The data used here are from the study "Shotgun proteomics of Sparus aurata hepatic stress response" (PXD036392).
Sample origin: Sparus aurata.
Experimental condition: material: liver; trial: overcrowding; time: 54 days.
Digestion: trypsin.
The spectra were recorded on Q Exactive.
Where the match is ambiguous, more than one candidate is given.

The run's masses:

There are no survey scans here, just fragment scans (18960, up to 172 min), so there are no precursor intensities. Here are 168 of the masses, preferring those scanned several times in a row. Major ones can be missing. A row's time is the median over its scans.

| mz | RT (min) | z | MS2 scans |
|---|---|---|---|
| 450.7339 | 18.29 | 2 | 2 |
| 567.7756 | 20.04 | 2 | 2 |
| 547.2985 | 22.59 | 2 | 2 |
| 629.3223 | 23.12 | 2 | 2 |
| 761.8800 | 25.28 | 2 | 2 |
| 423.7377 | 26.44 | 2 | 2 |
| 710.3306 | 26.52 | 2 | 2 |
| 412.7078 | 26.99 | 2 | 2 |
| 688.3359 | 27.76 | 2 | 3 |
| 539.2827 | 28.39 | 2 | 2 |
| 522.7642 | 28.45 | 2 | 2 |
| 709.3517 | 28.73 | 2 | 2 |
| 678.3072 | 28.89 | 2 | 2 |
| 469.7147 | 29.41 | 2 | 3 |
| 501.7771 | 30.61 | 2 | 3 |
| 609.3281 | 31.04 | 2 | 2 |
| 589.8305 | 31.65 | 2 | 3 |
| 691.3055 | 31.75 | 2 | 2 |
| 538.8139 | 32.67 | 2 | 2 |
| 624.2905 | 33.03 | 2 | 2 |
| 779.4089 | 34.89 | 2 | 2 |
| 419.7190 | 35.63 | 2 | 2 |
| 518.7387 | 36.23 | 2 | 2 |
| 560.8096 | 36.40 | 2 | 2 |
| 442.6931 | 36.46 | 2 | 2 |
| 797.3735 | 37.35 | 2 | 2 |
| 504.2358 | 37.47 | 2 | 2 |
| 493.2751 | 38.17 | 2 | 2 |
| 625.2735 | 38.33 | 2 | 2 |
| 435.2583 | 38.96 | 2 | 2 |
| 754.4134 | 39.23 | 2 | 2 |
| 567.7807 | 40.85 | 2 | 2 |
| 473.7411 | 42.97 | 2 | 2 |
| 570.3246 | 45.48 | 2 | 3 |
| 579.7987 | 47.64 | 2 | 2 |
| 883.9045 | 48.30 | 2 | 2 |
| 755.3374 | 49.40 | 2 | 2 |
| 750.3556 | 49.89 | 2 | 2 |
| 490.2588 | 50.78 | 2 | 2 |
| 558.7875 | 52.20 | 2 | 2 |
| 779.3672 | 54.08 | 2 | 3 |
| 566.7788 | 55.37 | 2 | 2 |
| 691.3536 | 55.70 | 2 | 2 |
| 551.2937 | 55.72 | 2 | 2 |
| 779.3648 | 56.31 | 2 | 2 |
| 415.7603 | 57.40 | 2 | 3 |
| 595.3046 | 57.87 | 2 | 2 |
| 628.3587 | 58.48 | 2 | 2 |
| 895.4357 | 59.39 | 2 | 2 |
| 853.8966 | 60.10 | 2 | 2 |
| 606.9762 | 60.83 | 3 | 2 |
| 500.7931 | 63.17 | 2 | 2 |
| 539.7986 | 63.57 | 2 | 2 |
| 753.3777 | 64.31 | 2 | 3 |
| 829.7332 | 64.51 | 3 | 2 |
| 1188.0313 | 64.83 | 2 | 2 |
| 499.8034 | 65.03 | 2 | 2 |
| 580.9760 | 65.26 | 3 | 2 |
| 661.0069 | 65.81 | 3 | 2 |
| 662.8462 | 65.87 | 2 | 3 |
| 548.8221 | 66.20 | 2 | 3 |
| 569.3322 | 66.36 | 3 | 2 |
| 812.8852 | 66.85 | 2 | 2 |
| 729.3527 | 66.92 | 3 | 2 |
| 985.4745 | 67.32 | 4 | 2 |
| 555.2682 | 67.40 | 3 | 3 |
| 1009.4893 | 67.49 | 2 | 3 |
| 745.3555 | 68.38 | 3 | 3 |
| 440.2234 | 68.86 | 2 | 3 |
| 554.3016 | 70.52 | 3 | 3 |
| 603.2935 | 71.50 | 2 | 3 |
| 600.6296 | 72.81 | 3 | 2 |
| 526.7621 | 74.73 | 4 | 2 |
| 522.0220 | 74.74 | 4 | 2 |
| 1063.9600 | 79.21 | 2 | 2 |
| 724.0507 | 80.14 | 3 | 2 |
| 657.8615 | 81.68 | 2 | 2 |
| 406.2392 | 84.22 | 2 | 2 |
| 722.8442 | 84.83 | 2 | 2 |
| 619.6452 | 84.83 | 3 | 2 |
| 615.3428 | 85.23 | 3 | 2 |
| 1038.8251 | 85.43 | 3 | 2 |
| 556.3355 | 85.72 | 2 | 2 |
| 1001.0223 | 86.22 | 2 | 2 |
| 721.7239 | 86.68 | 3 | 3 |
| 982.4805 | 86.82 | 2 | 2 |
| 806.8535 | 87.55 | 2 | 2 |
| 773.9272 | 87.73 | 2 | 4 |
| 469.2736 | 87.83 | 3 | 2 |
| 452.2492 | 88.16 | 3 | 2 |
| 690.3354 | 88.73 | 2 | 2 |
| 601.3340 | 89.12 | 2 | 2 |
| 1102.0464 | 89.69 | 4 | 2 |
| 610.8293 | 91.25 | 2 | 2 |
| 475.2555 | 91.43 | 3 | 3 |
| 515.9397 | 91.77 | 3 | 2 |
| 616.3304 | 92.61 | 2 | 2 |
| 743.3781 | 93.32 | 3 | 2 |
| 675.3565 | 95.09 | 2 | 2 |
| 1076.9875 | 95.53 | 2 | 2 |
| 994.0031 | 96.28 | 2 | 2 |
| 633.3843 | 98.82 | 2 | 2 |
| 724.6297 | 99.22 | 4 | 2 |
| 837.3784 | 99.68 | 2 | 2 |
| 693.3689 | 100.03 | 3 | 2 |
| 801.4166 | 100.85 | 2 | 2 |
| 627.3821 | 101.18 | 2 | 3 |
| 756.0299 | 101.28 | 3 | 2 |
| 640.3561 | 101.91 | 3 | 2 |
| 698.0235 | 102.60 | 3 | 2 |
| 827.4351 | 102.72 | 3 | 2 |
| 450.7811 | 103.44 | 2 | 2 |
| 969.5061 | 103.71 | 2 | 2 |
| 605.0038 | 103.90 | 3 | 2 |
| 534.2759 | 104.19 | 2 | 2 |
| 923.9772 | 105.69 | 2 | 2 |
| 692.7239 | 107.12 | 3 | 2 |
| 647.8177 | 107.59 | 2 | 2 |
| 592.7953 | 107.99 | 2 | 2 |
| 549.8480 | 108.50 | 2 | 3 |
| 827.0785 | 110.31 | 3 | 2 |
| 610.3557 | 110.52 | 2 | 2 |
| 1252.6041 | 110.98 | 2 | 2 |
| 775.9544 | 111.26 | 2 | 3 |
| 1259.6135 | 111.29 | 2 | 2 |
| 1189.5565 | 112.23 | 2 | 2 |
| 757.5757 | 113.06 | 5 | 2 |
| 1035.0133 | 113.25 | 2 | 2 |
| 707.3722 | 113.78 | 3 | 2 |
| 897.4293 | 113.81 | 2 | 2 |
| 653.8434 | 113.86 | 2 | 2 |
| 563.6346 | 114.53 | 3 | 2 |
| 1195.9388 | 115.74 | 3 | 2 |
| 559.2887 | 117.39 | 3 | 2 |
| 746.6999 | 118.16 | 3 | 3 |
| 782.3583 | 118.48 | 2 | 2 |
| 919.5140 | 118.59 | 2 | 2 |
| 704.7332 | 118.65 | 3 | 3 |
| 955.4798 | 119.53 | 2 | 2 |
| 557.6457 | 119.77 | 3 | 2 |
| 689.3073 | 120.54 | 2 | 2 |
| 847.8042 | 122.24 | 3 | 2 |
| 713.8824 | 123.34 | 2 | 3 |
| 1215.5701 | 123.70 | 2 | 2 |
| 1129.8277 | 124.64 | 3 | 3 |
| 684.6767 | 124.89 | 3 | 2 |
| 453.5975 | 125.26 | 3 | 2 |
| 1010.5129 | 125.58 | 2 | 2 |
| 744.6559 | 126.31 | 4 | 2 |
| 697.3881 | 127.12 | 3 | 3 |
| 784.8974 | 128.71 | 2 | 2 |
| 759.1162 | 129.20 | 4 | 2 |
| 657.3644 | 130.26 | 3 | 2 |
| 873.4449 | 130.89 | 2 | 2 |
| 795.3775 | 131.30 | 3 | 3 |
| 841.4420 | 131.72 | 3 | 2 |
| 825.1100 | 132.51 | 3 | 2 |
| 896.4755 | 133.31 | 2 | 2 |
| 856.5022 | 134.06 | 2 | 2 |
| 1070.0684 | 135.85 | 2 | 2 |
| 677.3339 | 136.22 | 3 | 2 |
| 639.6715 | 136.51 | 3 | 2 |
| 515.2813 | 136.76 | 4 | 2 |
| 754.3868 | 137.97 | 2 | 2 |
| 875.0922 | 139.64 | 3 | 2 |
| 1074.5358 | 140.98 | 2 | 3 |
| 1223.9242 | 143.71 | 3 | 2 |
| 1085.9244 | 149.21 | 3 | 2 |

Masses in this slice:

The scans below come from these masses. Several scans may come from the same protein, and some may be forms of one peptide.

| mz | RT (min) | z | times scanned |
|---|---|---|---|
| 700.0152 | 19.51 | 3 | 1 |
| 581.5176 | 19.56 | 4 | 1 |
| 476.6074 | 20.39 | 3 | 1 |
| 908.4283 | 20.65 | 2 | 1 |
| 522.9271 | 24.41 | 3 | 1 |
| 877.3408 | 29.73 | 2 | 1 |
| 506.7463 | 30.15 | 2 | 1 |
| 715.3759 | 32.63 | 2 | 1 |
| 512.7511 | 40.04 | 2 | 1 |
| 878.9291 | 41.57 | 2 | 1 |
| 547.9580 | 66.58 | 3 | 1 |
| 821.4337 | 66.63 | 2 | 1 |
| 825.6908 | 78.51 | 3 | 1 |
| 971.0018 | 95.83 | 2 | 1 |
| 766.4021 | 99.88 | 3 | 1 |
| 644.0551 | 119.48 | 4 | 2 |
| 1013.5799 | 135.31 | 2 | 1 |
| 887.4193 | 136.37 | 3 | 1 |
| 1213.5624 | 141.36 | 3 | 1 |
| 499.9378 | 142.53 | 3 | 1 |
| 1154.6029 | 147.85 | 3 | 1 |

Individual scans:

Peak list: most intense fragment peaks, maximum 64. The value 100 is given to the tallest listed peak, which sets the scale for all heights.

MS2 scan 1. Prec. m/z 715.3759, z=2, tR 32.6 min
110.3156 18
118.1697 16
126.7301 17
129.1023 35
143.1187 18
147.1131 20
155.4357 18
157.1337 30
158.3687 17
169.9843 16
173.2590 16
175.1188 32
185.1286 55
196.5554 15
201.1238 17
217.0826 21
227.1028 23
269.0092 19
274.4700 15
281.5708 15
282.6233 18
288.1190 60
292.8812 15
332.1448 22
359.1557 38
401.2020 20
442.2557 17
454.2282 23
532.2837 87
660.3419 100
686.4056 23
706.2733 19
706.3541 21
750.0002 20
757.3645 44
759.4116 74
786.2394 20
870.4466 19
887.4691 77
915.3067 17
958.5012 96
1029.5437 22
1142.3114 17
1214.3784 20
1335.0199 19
Leading candidate: LATDAAQVQGATGAR - firm
Source protein: ATP-binding cassette, sub-family B (MDR/TAP), member 4 (ABCB4, A0A671WT13)
Marked peaks:
110.3156 18 ?
118.1697 16 ?
126.7301 17 ?
129.1023 35 ?
143.1187 18 ?
147.1131 20 ?
155.4357 18 ?
157.1337 30 a2
158.3687 17 ?
169.9843 16 ?
173.2590 16 ?
175.1188 32 y1
185.1286 55 b2
196.5554 15 ?
201.1238 17 ?
217.0826 21 int(TD)
227.1028 23 ?
269.0092 19 ?
274.4700 15 ?
281.5708 15 ?
282.6233 18 ?
288.1190 60 int(ATD)
292.8812 15 ?
332.1448 22 ?
359.1557 38 int(ATDA)
401.2020 20 b4
442.2557 17 ?
454.2282 23 b5-H2O
532.2837 87 y6
660.3419 100 y7
686.4056 23 ?
706.2733 19 ?
706.3541 21 ?
750.0002 20 ?
757.3645 44 ?
759.4116 74 y8
786.2394 20 ?
870.4466 19 y9-NH3
887.4691 77 y9
915.3067 17 ?
958.5012 96 y10
1029.5437 22 y11
1142.3114 17 ?
1214.3784 20 ?
1335.0199 19 ?

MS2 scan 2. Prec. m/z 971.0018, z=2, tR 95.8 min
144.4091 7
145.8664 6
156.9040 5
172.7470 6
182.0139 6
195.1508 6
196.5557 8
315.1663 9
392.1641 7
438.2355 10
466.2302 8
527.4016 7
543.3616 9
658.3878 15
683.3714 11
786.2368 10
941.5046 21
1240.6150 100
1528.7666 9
Leading candidate: GTGVVTSVPSDAPDDIAALR - good
Source protein: Leucine--tRNA ligase, cytoplasmic (LARS1, A0A671UWT6)
Marked peaks:
144.4091 7 ?
145.8664 6 ?
156.9040 5 ?
172.7470 6 ?
182.0139 6 ?
195.1508 6 ?
196.5557 8 ?
315.1663 9 b4
392.1641 7 ?
438.2355 10 ?
466.2302 8 ?
527.4016 7 ?
543.3616 9 y5
658.3878 15 y6
683.3714 11 b8-H2O
786.2368 10 ?
941.5046 21 y9
1240.6150 100 y12
1528.7666 9 ?

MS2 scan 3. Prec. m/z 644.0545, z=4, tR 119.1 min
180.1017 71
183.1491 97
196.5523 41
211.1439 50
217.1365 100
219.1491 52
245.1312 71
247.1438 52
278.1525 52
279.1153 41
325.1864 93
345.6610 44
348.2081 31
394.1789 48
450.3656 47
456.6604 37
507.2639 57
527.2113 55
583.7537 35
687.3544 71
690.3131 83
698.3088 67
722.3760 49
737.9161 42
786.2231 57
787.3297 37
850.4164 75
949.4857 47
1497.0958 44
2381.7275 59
Leading candidate: IMFVFESPLNPGNEEM(ox)GHHLMK - speculative; alternatively IM(ox)FVFESPLNPGNEEMGHHLMK - speculative
Source protein: 4-hydroxyphenylpyruvate dioxygenase (hpda, A0A671TRB6), if the peptide is right
Marked peaks for the first candidate:
180.1017 71 ?
183.1491 97 ?
196.5523 41 ?
211.1439 50 ?
217.1365 100 a2
219.1491 52 ?
245.1312 71 b2
247.1438 52 ?
278.1525 52 y2
279.1153 41 ?
325.1864 93 ?
345.6610 44 ?
348.2081 31 ?
394.1789 48 ?
450.3656 47 ?
456.6604 37 ?
507.2639 57 ?
527.2113 55 ?
583.7537 35 ?
687.3544 71 ?
690.3131 83 ?
698.3088 67 y12++
722.3760 49 y6
737.9161 42 ?
786.2231 57 ?
787.3297 37 ?
850.4164 75 ?
949.4857 47 ?
1497.0958 44 ?
2381.7275 59 ?

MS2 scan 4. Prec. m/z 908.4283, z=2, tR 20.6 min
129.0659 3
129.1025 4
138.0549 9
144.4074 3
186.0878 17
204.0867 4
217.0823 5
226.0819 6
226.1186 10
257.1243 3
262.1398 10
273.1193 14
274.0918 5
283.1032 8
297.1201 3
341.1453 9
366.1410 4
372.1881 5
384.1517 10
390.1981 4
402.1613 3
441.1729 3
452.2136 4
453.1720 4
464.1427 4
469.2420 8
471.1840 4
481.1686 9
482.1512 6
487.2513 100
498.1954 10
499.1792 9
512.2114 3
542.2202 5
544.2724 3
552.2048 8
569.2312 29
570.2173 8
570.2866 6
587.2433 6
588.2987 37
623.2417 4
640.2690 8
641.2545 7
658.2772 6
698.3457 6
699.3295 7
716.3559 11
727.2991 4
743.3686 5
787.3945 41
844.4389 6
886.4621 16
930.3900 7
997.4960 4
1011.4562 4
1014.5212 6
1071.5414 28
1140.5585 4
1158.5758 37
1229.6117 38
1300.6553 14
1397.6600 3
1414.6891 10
Leading candidate: ESGQNAASGQVAQTPQDK - firm
Source protein: S100 calcium binding protein U (s100u, A0A671UU33)
Marked peaks:
129.0659 3 ?
129.1025 4 y1-H2O
138.0549 9 ?
144.4074 3 ?
186.0878 17 int(GQ)
204.0867 4 ?
217.0823 5 b2
226.0819 6 ?
226.1186 10 int(PQ)
257.1243 3 int(NAA)
262.1398 10 y2
273.1193 14 int(SGQ)
274.0918 5 ?
283.1032 8 ?
297.1201 3 ?
341.1453 9 int(PQD)
366.1410 4 ?
372.1881 5 y3-H2O
384.1517 10 b4-H2O
390.1981 4 y3
402.1613 3 b4
441.1729 3 ?
452.2136 4 ?
453.1720 4 ?
464.1427 4 ?
469.2420 8 y4-H2O
471.1840 4 ?
481.1686 9 ?
482.1512 6 ?
487.2513 100 y4
498.1954 10 b5-H2O
499.1792 9 b5-NH3
512.2114 3 ?
542.2202 5 ?
544.2724 3 ?
552.2048 8 ?
569.2312 29 b6-H2O
570.2173 8 b6-NH3
570.2866 6 y5-H2O
587.2433 6 b6
588.2987 37 y5
623.2417 4 ?
640.2690 8 b7-H2O
641.2545 7 b7-NH3
658.2772 6 b7
698.3457 6 y6-H2O
699.3295 7 y6-NH3
716.3559 11 y6
727.2991 4 b8-H2O
743.3686 5 ?
787.3945 41 y7
844.4389 6 ?
886.4621 16 y8
930.3900 7 b10
997.4960 4 y9-NH3
1011.4562 4 b11-H2O
1014.5212 6 y9
1071.5414 28 y10
1140.5585 4 y11-H2O
1158.5758 37 y11
1229.6117 38 y12
1300.6553 14 y13
1397.6600 3 y14-NH3
1414.6891 10 y14

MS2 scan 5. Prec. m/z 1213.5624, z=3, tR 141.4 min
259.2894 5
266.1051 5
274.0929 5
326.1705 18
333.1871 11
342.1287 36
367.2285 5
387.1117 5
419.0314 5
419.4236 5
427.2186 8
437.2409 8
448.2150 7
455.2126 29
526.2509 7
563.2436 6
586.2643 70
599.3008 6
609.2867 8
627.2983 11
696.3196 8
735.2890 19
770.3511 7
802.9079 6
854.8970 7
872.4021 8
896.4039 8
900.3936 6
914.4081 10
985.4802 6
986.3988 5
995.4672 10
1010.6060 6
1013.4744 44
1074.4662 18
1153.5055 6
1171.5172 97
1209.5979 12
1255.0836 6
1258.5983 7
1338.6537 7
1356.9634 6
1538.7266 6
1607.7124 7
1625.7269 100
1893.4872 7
Leading candidate: LGLGIDDDDVPVEEATSTSVPDEIPPLEGDDDASR - good
Source protein: Heat shock protein 90, alpha (cytosolic), class B member 1 (HSP90AB1, A0A671UEE4)
Marked peaks:
259.2894 5 ?
266.1051 5 ?
274.0929 5 ?
326.1705 18 int(PVE)
333.1871 11 y3
342.1287 36 int(PDE)
367.2285 5 ?
387.1117 5 ?
419.0314 5 ?
419.4236 5 ?
427.2186 8 ?
437.2409 8 int(EIPP)
448.2150 7 y4
455.2126 29 int(PVEE)
526.2509 7 int(PVEEA)
563.2436 6 y5
586.2643 70 y11++
599.3008 6 ?
609.2867 8 int(PPLEGD)
627.2983 11 int(PVEEAT)
696.3196 8 ?
735.2890 19 y7
770.3511 7 ?
802.9079 6 ?
854.8970 7 ?
872.4021 8 ?
896.4039 8 b9-H2O
900.3936 6 ?
914.4081 10 b9
985.4802 6 a10
986.3988 5 ?
995.4672 10 b10-H2O
1010.6060 6 ?
1013.4744 44 b10
1074.4662 18 y10
1153.5055 6 y11-H2O
1171.5172 97 y11
1209.5979 12 b12
1255.0836 6 ?
1258.5983 7 ?
1338.6537 7 b13
1356.9634 6 ?
1538.7266 6 b15
1607.7124 7 y15-H2O
1625.7269 100 y15
1893.4872 7 ?

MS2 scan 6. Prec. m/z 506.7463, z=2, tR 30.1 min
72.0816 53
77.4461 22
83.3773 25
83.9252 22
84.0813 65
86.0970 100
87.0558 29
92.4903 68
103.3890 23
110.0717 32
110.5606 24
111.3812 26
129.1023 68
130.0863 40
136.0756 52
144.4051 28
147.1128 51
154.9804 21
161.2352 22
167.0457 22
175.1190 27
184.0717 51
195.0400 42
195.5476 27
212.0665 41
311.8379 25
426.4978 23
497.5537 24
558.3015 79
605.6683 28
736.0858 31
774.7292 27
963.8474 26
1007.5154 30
Leading candidate: no reliable match

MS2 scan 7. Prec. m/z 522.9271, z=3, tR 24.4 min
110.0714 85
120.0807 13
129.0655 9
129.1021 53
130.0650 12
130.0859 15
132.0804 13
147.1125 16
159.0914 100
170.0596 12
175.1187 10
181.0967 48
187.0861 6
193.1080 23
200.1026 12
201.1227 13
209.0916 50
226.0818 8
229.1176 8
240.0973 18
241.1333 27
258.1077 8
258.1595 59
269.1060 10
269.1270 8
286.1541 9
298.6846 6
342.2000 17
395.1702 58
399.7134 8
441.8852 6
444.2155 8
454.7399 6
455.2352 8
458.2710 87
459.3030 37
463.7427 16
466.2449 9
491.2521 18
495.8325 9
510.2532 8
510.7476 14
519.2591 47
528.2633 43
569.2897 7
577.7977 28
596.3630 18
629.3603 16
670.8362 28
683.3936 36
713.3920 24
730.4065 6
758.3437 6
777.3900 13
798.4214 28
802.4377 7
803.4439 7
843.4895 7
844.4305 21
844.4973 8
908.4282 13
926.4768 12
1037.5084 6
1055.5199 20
Leading candidate: EPWVEQDSHGRVK - firm
Source protein: 4-hydroxyphenylpyruvate dioxygenase (hpda, A0A671TRB6)
Marked peaks:
110.0714 85 H immonium
120.0807 13 ?
129.0655 9 ?
129.1021 53 y1-H2O
130.0650 12 ?
130.0859 15 y1-NH3
132.0804 13 ?
147.1125 16 y1
159.0914 100 W immonium
170.0596 12 ?
175.1187 10 ?
181.0967 48 ?
187.0861 6 ?
193.1080 23 ?
200.1026 12 ?
201.1227 13 int(VE-CO)
209.0916 50 b2-H2O
226.0818 8 ?
229.1176 8 int(VE)
240.0973 18 int(EQ-H2O)
241.1333 27 ?
258.1077 8 int(EQ)
258.1595 59 int(WV-CO)
269.1060 10 ?
269.1270 8 ?
286.1541 9 int(WV)
298.6846 6 y5++
342.2000 17 y6++
395.1702 58 b3-H2O
399.7134 8 y7++
441.8852 6 ?
444.2155 8 ?
454.7399 6 y8-H2O++
455.2352 8 ?
458.2710 87 ?
459.3030 37 y4
463.7427 16 y8++
466.2449 9 ?
491.2521 18 ?
495.8325 9 ?
510.2532 8 ?
510.7476 14 ?
519.2591 47 y9-H2O++
528.2633 43 y9++
569.2897 7 y10-NH3++
577.7977 28 y10++
596.3630 18 y5
629.3603 16 ?
670.8362 28 y11++
683.3936 36 y6
713.3920 24 ?
730.4065 6 ?
758.3437 6 ?
777.3900 13 ?
798.4214 28 y7
802.4377 7 ?
803.4439 7 ?
843.4895 7 ?
844.4305 21 ?
844.4973 8 ?
908.4282 13 ?
926.4768 12 y8
1037.5084 6 y9-H2O
1055.5199 20 y9

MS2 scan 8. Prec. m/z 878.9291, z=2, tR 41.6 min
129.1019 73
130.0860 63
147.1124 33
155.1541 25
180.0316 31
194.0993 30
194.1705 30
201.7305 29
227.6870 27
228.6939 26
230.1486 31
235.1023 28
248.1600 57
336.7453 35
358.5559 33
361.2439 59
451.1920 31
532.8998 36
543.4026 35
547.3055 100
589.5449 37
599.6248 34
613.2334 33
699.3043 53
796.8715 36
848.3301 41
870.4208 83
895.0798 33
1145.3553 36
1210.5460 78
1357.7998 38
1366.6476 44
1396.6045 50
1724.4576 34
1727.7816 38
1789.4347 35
Leading candidate: KFDEGRNTFDGELTK - good
Source protein: Protein disulfide-isomerase (P4HB, A0A671TLY7)
Marked peaks:
129.1019 73 y1-H2O
130.0860 63 y1-NH3
147.1124 33 y1
155.1541 25 ?
180.0316 31 ?
194.0993 30 ?
194.1705 30 ?
201.7305 29 ?
227.6870 27 ?
228.6939 26 ?
230.1486 31 y2-H2O
235.1023 28 ?
248.1600 57 y2
336.7453 35 ?
358.5559 33 ?
361.2439 59 y3
451.1920 31 ?
532.8998 36 ?
543.4026 35 ?
547.3055 100 y5
589.5449 37 ?
599.6248 34 ?
613.2334 33 ?
699.3043 53 ?
796.8715 36 b14-H2O++
848.3301 41 ?
870.4208 83 precursor-NH3++
895.0798 33 ?
1145.3553 36 ?
1210.5460 78 b10
1357.7998 38 ?
1366.6476 44 y12
1396.6045 50 b12
1724.4576 34 ?
1727.7816 38 ?
1789.4347 35 ?

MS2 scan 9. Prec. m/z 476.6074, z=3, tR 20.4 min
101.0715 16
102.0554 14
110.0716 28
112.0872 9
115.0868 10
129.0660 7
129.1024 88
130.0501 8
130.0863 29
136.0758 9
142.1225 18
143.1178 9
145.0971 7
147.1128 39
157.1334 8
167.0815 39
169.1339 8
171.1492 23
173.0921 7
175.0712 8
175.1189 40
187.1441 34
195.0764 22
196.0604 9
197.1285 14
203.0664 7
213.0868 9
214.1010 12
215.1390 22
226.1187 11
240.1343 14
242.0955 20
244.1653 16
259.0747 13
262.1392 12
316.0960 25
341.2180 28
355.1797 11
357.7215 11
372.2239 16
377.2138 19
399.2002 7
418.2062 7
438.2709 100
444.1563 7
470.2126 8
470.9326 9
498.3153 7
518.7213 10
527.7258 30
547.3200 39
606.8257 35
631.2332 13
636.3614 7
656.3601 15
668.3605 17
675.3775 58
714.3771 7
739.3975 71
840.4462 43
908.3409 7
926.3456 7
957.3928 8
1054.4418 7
Leading candidate: VVTREEAQALRR - tentative
Source protein: 2-oxoglutarate and iron dependent oxygenase domain containing 3 (OGFOD3, A0A671XFG4), if the peptide is right
Marked peaks:
101.0715 16 Q immonium
102.0554 14 E immonium
110.0716 28 ?
112.0872 9 R-NH3 immonium
115.0868 10 ?
129.0660 7 ?
129.1024 88 ?
130.0501 8 ?
130.0863 29 ?
136.0758 9 ?
142.1225 18 ?
143.1178 9 ?
145.0971 7 ?
147.1128 39 ?
157.1334 8 ?
167.0815 39 ?
169.1339 8 ?
171.1492 23 a2
173.0921 7 ?
175.0712 8 ?
175.1189 40 y1
187.1441 34 ?
195.0764 22 ?
196.0604 9 ?
197.1285 14 ?
203.0664 7 ?
213.0868 9 ?
214.1010 12 ?
215.1390 22 ?
226.1187 11 ?
240.1343 14 ?
242.0955 20 ?
244.1653 16 ?
259.0747 13 ?
262.1392 12 ?
316.0960 25 ?
341.2180 28 ?
355.1797 11 ?
357.7215 11 y6++
372.2239 16 ?
377.2138 19 ?
399.2002 7 ?
418.2062 7 ?
438.2709 100 ?
444.1563 7 ?
470.2126 8 ?
470.9326 9 precursor-NH3+++
498.3153 7 y4-NH3
518.7213 10 ?
527.7258 30 ?
547.3200 39 ?
606.8257 35 y10-NH3++
631.2332 13 ?
636.3614 7 ?
656.3601 15 y11-NH3++
668.3605 17 ?
675.3775 58 ?
714.3771 7 b6
739.3975 71 ?
840.4462 43 ?
908.3409 7 ?
926.3456 7 ?
957.3928 8 ?
1054.4418 7 ?

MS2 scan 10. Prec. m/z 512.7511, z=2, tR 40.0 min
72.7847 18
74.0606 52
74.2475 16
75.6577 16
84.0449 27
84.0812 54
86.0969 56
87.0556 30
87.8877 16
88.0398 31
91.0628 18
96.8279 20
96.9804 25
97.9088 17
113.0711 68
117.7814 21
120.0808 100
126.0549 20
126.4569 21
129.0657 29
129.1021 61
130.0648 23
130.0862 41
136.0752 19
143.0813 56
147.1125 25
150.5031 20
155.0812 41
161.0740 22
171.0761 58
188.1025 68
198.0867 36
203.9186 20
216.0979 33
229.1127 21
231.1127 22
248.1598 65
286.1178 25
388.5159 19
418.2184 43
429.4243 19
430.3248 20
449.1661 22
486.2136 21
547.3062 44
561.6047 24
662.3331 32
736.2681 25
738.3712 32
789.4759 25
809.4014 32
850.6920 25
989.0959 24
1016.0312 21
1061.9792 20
Relative to scan 8, the neutral mass is about 732.36 Da lighter. Shared peaks include that scan's y1, y2 and y5.
Leading candidate: NTFDGELTK - firm
Source protein: Protein disulfide-isomerase (P4HB, A0A671TLY7)
Marked peaks:
72.7847 18 ?
74.0606 52 T immonium
74.2475 16 ?
75.6577 16 ?
84.0449 27 E-H2O immonium
84.0812 54 K-NH3 immonium
86.0969 56 L/I immonium
87.0556 30 a1
87.8877 16 ?
88.0398 31 D immonium
91.0628 18 ?
96.8279 20 ?
96.9804 25 ?
97.9088 17 ?
113.0711 68 ?
117.7814 21 ?
120.0808 100 F immonium
126.0549 20 ?
126.4569 21 ?
129.0657 29 ?
129.1021 61 y1-H2O
130.0648 23 ?
130.0862 41 y1-NH3
136.0752 19 ?
143.0813 56 ?
147.1125 25 y1
150.5031 20 ?
155.0812 41 ?
161.0740 22 ?
171.0761 58 ?
188.1025 68 a2
198.0867 36 b2-H2O
203.9186 20 ?
216.0979 33 b2
229.1127 21 ?
231.1127 22 ?
248.1598 65 y2
286.1178 25 ?
388.5159 19 ?
418.2184 43 ?
429.4243 19 ?
430.3248 20 ?
449.1661 22 int(FDGE)
486.2136 21 ?
547.3062 44 y5
561.6047 24 ?
662.3331 32 y6
736.2681 25 ?
738.3712 32 ?
789.4759 25 ?
809.4014 32 y7
850.6920 25 ?
989.0959 24 ?
1016.0312 21 ?
1061.9792 20 ?

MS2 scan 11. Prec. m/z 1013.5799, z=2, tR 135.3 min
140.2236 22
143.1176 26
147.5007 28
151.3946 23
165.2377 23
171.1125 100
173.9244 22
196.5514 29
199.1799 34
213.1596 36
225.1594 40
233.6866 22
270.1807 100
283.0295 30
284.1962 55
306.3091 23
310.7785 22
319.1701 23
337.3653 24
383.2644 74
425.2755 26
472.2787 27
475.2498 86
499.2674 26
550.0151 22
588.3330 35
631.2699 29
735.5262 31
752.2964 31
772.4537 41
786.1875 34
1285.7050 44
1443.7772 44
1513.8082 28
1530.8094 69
Leading candidate: VAVLISGTGTNLQALIEQAK - good
Source protein: Trifunctional purine biosynthetic protein adenosine-3 (GART, A0A671XRT1)
Marked peaks:
140.2236 22 ?
143.1176 26 a2
147.5007 28 ?
151.3946 23 ?
165.2377 23 ?
171.1125 100 b2
173.9244 22 ?
196.5514 29 ?
199.1799 34 ?
213.1596 36 int(VL)
225.1594 40 ?
233.6866 22 ?
270.1807 100 b3
283.0295 30 ?
284.1962 55 int(AVL)
306.3091 23 ?
310.7785 22 ?
319.1701 23 ?
337.3653 24 ?
383.2644 74 b4
425.2755 26 ?
472.2787 27 ?
475.2498 86 y4
499.2674 26 ?
550.0151 22 ?
588.3330 35 y5
631.2699 29 ?
735.5262 31 ?
752.2964 31 ?
772.4537 41 y7
786.1875 34 ?
1285.7050 44 y12
1443.7772 44 y14
1513.8082 28 ?
1530.8094 69 y15

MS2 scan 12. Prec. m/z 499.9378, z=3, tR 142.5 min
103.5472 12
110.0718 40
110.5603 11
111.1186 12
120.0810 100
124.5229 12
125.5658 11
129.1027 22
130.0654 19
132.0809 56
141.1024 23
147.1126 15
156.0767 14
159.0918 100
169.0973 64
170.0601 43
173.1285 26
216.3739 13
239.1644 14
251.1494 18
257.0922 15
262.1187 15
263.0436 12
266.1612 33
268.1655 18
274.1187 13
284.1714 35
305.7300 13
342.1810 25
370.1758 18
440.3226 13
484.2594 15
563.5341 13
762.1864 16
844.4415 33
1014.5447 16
Leading candidate: WSIPAVFNWLHK - good
Source protein: Trifunctional purine biosynthetic protein adenosine-3 (GART, A0A671XRT1)
Marked peaks:
103.5472 12 ?
110.0718 40 H immonium
110.5603 11 ?
111.1186 12 ?
120.0810 100 F immonium
124.5229 12 ?
125.5658 11 ?
129.1027 22 y1-H2O
130.0654 19 ?
132.0809 56 ?
141.1024 23 ?
147.1126 15 y1
156.0767 14 ?
159.0918 100 W immonium
169.0973 64 ?
170.0601 43 ?
173.1285 26 ?
216.3739 13 ?
239.1644 14 ?
251.1494 18 ?
257.0922 15 ?
262.1187 15 ?
263.0436 12 ?
266.1612 33 y2-H2O
268.1655 18 int(PAV)
274.1187 13 b2
284.1714 35 y2
305.7300 13 ?
342.1810 25 ?
370.1758 18 ?
440.3226 13 ?
484.2594 15 b4
563.5341 13 ?
762.1864 16 ?
844.4415 33 y6
1014.5447 16 y8

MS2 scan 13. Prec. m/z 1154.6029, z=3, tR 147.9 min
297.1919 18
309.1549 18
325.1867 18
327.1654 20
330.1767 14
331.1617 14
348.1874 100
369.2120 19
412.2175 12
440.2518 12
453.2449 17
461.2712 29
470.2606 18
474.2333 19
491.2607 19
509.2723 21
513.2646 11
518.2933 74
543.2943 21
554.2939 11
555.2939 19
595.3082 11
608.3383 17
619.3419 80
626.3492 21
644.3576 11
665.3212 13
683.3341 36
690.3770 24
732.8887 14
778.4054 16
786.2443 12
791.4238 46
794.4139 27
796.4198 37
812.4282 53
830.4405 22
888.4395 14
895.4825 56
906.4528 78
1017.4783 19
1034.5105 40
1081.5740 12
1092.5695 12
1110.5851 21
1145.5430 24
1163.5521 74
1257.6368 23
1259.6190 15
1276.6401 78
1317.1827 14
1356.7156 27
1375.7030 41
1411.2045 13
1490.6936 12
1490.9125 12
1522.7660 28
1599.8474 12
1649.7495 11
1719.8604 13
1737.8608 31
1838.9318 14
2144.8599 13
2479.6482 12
Leading candidate: GVTSVSLWPGAVQTELVSQFVLEQDTATGINSK - tentative
Marked peaks:
297.1919 18 ?
309.1549 18 ?
325.1867 18 int(PGAV)
327.1654 20 b4-H2O
330.1767 14 y3-H2O
331.1617 14 y3-NH3
348.1874 100 y3
369.2120 19 ?
412.2175 12 ?
440.2518 12 ?
453.2449 17 int(PGAVQ)
461.2712 29 y4
470.2606 18 int(VLEQ)
474.2333 19 ?
491.2607 19 ?
509.2723 21 ?
513.2646 11 b6-H2O
518.2933 74 y5
543.2943 21 ?
554.2939 11 int(PGAVQT)
555.2939 19 ?
595.3082 11 ?
608.3383 17 ?
619.3419 80 y6
626.3492 21 b7-H2O
644.3576 11 b7
665.3212 13 ?
683.3341 36 ?
690.3770 24 y7
732.8887 14 ?
778.4054 16 ?
786.2443 12 ?
791.4238 46 y8
794.4139 27 ?
796.4198 37 ?
812.4282 53 b8-H2O
830.4405 22 b8
888.4395 14 y9-H2O
895.4825 56 ?
906.4528 78 y9
1017.4783 19 y10-NH3
1034.5105 40 y10
1081.5740 12 ?
1092.5695 12 ?
1110.5851 21 ?
1145.5430 24 y11-H2O
1163.5521 74 y11
1257.6368 23 ?
1259.6190 15 y12-NH3
1276.6401 78 y12
1317.1827 14 ?
1356.7156 27 ?
1375.7030 41 y13
1411.2045 13 ?
1490.6936 12 ?
1490.9125 12 ?
1522.7660 28 y14
1599.8474 12 ?
1649.7495 11 ?
1719.8604 13 y16-H2O
1737.8608 31 y16
1838.9318 14 ?
2144.8599 13 ?
2479.6482 12 ?

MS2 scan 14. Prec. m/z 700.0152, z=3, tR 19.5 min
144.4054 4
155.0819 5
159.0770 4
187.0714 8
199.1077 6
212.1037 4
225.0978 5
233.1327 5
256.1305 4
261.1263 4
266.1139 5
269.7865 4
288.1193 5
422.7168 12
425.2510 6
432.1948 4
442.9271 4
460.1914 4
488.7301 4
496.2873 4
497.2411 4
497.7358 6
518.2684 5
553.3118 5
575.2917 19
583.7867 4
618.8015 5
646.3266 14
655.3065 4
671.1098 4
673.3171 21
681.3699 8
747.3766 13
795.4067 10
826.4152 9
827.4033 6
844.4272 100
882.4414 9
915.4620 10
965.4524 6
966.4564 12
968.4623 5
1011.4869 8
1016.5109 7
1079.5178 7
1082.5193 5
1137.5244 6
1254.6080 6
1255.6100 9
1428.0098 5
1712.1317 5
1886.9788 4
Leading candidate: KGPAAQQNSEATAPTAGGASQR - firm
Source protein: Proline rich coiled-coil 2C (PRRC2C, A0A671UYW5)
Marked peaks:
144.4054 4 ?
155.0819 5 int(GP)
159.0770 4 int(AS)
187.0714 8 ?
199.1077 6 int(PT)
212.1037 4 ?
225.0978 5 ?
233.1327 5 ?
256.1305 4 ?
261.1263 4 ?
266.1139 5 ?
269.7865 4 ?
288.1193 5 int(SEA)
422.7168 12 y9++
425.2510 6 b5
432.1948 4 ?
442.9271 4 ?
460.1914 4 ?
488.7301 4 ?
496.2873 4 ?
497.2411 4 b10-H2O++
497.7358 6 b10-NH3++
518.2684 5 y5
553.3118 5 b6
575.2917 19 y6
583.7867 4 ?
618.8015 5 b13-H2O++
646.3266 14 y7
655.3065 4 ?
671.1098 4 ?
673.3171 21 ?
681.3699 8 b7
747.3766 13 y8
795.4067 10 b8
826.4152 9 y9-H2O
827.4033 6 y9-NH3
844.4272 100 y9
882.4414 9 b9
915.4620 10 y10
965.4524 6 ?
966.4564 12 ?
968.4623 5 ?
1011.4869 8 b10
1016.5109 7 y11
1079.5178 7 ?
1082.5193 5 b11
1137.5244 6 ?
1254.6080 6 b13
1255.6100 9 b13 isotope
1428.0098 5 ?
1712.1317 5 ?
1886.9788 4 ?

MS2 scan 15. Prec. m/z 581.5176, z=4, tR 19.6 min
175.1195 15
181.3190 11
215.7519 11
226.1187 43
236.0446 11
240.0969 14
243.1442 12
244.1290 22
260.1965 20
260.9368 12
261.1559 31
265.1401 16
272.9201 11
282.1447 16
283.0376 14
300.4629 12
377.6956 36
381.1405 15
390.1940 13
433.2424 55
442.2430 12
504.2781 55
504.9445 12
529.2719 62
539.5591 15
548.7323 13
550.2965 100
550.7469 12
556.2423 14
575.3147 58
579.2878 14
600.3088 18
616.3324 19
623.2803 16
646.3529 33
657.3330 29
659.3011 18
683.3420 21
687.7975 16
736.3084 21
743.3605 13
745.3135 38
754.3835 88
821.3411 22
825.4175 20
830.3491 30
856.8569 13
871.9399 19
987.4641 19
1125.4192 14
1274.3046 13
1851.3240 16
Leading candidate: KADRESHYEEEDTSAAATANK - firm
Source protein: FACT complex subunit (SUPT16H, A0A671XDR1)
Marked peaks:
175.1195 15 ?
181.3190 11 ?
215.7519 11 ?
226.1187 43 ?
236.0446 11 ?
240.0969 14 ?
243.1442 12 y2-H2O
244.1290 22 y2-NH3
260.1965 20 ?
260.9368 12 ?
261.1559 31 y2
265.1401 16 ?
272.9201 11 ?
282.1447 16 ?
283.0376 14 ?
300.4629 12 ?
377.6956 36 ?
381.1405 15 ?
390.1940 13 ?
433.2424 55 y4
442.2430 12 ?
504.2781 55 y5
504.9445 12 ?
529.2719 62 ?
539.5591 15 ?
548.7323 13 ?
550.2965 100 ?
550.7469 12 ?
556.2423 14 ?
575.3147 58 y6
579.2878 14 ?
600.3088 18 b5
616.3324 19 ?
623.2803 16 b10++
646.3529 33 y7
657.3330 29 ?
659.3011 18 ?
683.3420 21 ?
687.7975 16 b11++
736.3084 21 b12-H2O++
743.3605 13 ?
745.3135 38 b12++
754.3835 88 ?
821.3411 22 ?
825.4175 20 ?
830.3491 30 b14-H2O++
856.8569 13 ?
871.9399 19 ?
987.4641 19 b8
1125.4192 14 ?
1274.3046 13 ?
1851.3240 16 ?

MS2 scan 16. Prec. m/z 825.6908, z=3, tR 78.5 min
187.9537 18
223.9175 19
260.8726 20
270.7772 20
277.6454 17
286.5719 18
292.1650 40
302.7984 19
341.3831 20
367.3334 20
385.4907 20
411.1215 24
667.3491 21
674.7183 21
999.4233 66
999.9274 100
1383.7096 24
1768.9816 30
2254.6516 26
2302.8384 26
Leading candidate: no peptide assigned

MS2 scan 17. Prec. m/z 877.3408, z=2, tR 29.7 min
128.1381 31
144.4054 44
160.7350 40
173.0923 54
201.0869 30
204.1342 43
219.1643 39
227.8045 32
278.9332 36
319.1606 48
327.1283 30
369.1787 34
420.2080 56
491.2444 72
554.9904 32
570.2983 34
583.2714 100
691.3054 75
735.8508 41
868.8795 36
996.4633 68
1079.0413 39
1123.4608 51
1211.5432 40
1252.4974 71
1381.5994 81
Leading candidate: AEDGEEDDC(cam)ELSAGEK - good
Source protein: ATP-binding cassette, sub-family B (MDR/TAP), member 4 (ABCB4, A0A671WT13)
Marked peaks:
128.1381 31 ?
144.4054 44 ?
160.7350 40 ?
173.0923 54 a2
201.0869 30 b2
204.1342 43 ?
219.1643 39 ?
227.8045 32 ?
278.9332 36 ?
319.1606 48 ?
327.1283 30 ?
369.1787 34 ?
420.2080 56 ?
491.2444 72 y5
554.9904 32 ?
570.2983 34 ?
583.2714 100 ?
691.3054 75 ?
735.8508 41 ?
868.8795 36 ?
996.4633 68 ?
1079.0413 39 ?
1123.4608 51 y10
1211.5432 40 ?
1252.4974 71 y11
1381.5994 81 ?

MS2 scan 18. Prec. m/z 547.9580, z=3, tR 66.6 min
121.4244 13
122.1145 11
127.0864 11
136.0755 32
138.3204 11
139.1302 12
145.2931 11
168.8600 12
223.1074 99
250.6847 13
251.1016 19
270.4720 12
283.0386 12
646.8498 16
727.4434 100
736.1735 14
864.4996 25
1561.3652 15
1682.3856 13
Leading candidate: SYVEEGLHPQTIIR - good
Source protein: T-complex protein 1 subunit eta (CCT7, A0A671TU70)
Marked peaks:
121.4244 13 ?
122.1145 11 ?
127.0864 11 ?
136.0755 32 Y immonium
138.3204 11 ?
139.1302 12 ?
145.2931 11 ?
168.8600 12 ?
223.1074 99 a2
250.6847 13 ?
251.1016 19 b2
270.4720 12 ?
283.0386 12 ?
646.8498 16 y11++
727.4434 100 y6
736.1735 14 ?
864.4996 25 y7
1561.3652 15 ?
1682.3856 13 ?

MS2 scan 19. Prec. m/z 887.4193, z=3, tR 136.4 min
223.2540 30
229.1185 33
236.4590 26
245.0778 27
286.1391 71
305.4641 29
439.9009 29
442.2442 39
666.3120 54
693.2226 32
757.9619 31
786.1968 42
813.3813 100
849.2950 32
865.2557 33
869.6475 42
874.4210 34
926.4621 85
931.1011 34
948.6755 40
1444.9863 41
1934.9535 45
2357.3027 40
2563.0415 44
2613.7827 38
Leading candidate: AVDLQEAQTYADDNSLLFMETSAK - tentative
Source protein: a variant or close relative of small monomeric GTPase (RAB5C, A0A671XSQ8), if the peptide is right
Marked peaks:
223.2540 30 ?
229.1185 33 ?
236.4590 26 ?
245.0778 27 ?
286.1391 71 b3
305.4641 29 ?
439.9009 29 ?
442.2442 39 ?
666.3120 54 y6
693.2226 32 ?
757.9619 31 ?
786.1968 42 ?
813.3813 100 y7
849.2950 32 ?
865.2557 33 ?
869.6475 42 ?
874.4210 34 ?
926.4621 85 y8
931.1011 34 ?
948.6755 40 ?
1444.9863 41 ?
1934.9535 45 ?
2357.3027 40 ?
2563.0415 44 ?
2613.7827 38 ?

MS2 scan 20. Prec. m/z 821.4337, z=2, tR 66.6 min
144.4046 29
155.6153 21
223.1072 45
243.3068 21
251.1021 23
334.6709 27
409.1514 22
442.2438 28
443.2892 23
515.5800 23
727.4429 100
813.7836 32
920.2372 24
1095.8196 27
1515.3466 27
Leading candidate: SYVEEGLHPQTIIR - tentative
Source protein: T-complex protein 1 subunit eta (CCT7, A0A671TU70), if the peptide is right
Marked peaks:
144.4046 29 ?
155.6153 21 ?
223.1072 45 a2
243.3068 21 ?
251.1021 23 b2
334.6709 27 ?
409.1514 22 ?
442.2438 28 ?
443.2892 23 ?
515.5800 23 ?
727.4429 100 y6
813.7836 32 ?
920.2372 24 ?
1095.8196 27 ?
1515.3466 27 ?

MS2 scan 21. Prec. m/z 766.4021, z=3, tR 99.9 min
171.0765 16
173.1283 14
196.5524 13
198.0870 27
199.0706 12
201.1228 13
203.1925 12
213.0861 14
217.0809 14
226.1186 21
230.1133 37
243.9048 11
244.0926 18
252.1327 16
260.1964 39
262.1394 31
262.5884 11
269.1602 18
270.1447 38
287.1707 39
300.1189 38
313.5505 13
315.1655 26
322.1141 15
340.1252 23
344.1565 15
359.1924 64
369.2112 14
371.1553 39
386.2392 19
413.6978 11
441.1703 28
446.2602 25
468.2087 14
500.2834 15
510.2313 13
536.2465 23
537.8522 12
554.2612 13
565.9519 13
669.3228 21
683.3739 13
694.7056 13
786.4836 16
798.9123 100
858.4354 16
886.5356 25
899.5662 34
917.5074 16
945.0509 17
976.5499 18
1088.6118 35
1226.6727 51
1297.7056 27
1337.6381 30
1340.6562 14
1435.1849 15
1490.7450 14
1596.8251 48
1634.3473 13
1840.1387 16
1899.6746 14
Against scan 2, this peptide measures about 356.20 Da heavier. Shared peaks include that scan's b4. Moved by the same mass: scan 2's y5 to 899.5662 (y8 here), y9 to 1297.7056 (y12 here), y12 to 1596.8251 (y15 here).
Leading candidate: GTGVVTSVPSDAPDDIAALRDIK - good
Source protein: Leucine--tRNA ligase, cytoplasmic (LARS1, A0A671UWT6)
Marked peaks:
171.0765 16 ?
173.1283 14 ?
196.5524 13 ?
198.0870 27 b3-H2O
199.0706 12 ?
201.1228 13 ?
203.1925 12 ?
213.0861 14 ?
217.0809 14 ?
226.1186 21 ?
230.1133 37 ?
243.9048 11 ?
244.0926 18 ?
252.1327 16 ?
260.1964 39 y2
262.1394 31 ?
262.5884 11 ?
269.1602 18 ?
270.1447 38 ?
287.1707 39 a4
300.1189 38 int(PSD)
313.5505 13 ?
315.1655 26 b4
322.1141 15 ?
340.1252 23 ?
344.1565 15 ?
359.1924 64 ?
369.2112 14 ?
371.1553 39 int(PSDA)
386.2392 19 ?
413.6978 11 ?
441.1703 28 ?
446.2602 25 ?
468.2087 14 int(PSDAP)
500.2834 15 ?
510.2313 13 ?
536.2465 23 ?
537.8522 12 ?
554.2612 13 ?
565.9519 13 ?
669.3228 21 ?
683.3739 13 b8-H2O
694.7056 13 y20+++
786.4836 16 y7
798.9123 100 y15++
858.4354 16 ?
886.5356 25 ?
899.5662 34 y8
917.5074 16 ?
945.0509 17 ?
976.5499 18 ?
1088.6118 35 ?
1226.6727 51 y11
1297.7056 27 y12
1337.6381 30 ?
1340.6562 14 ?
1435.1849 15 ?
1490.7450 14 ?
1596.8251 48 y15
1634.3473 13 ?
1840.1387 16 ?
1899.6746 14 ?

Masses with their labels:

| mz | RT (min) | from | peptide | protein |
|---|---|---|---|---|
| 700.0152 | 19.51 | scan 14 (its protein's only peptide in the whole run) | KGPAAQQNSEATAPTAGGASQR | PRRC2C (rests on one peptide) |
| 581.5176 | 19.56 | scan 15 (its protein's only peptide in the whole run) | KADRESHYEEEDTSAAATANK | SUPT16H (rests on one peptide) |
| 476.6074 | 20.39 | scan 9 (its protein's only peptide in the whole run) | VVTREEAQALRR (uncertain) | OGFOD3, if the peptide is right (rests on one peptide) |
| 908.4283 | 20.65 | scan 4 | ESGQNAASGQVAQTPQDK | s100u |
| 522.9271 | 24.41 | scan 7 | EPWVEQDSHGRVK | hpda |
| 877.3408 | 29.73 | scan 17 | AEDGEEDDC(cam)ELSAGEK | ABCB4 |
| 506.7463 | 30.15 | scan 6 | unassigned | - |
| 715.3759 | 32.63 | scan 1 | LATDAAQVQGATGAR | ABCB4 |
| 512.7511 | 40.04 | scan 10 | NTFDGELTK | P4HB |
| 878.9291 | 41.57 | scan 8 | KFDEGRNTFDGELTK | P4HB |
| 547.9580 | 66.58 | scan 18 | SYVEEGLHPQTIIR | CCT7 |
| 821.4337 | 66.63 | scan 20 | SYVEEGLHPQTIIR (uncertain) | CCT7, if the peptide is right |
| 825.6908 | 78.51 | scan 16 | unassigned | - |
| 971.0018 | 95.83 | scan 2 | GTGVVTSVPSDAPDDIAALR | LARS1 |
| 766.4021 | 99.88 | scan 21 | GTGVVTSVPSDAPDDIAALRDIK | LARS1 |
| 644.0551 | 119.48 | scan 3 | IMFVFESPLNPGNEEM(ox)GHHLMK (only a guess) | hpda, if the peptide is right |
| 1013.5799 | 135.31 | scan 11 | VAVLISGTGTNLQALIEQAK | GART |
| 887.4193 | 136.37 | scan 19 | AVDLQEAQTYADDNSLLFMETSAK (uncertain) | a variant or close relative of RAB5C, if the peptide is right |
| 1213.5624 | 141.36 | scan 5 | LGLGIDDDDVPVEEATSTSVPDEIPPLEGDDDASR | HSP90AB1 |
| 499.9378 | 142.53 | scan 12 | WSIPAVFNWLHK | GART |
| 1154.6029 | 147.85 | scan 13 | GVTSVSLWPGAVQTELVSQFVLEQDTATGINSK (only a guess) | - |

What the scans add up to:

- Scans 1 and 17: 2 peptides of ATP-binding cassette, sub-family B (MDR/TAP), member 4 (ABCB4, A0A671WT13). These scans cover residues 646-661 and 835-849 of its 1297 residues.
- Scans 2 and 21: 2 peptides of Leucine--tRNA ligase, cytoplasmic (LARS1, A0A671UWT6). These scans cover residues 395-417 of its 1186 residues.
- Scans 8 and 10: 2 peptides of Protein disulfide-isomerase (P4HB, A0A671TLY7). These scans cover residues 206-220 of its 513 residues.
- Scans 11 and 12: 2 peptides of Trifunctional purine biosynthetic protein adenosine-3 (GART, A0A671XRT1). These scans cover residues 706-717 and 809-828 of its 1010 residues.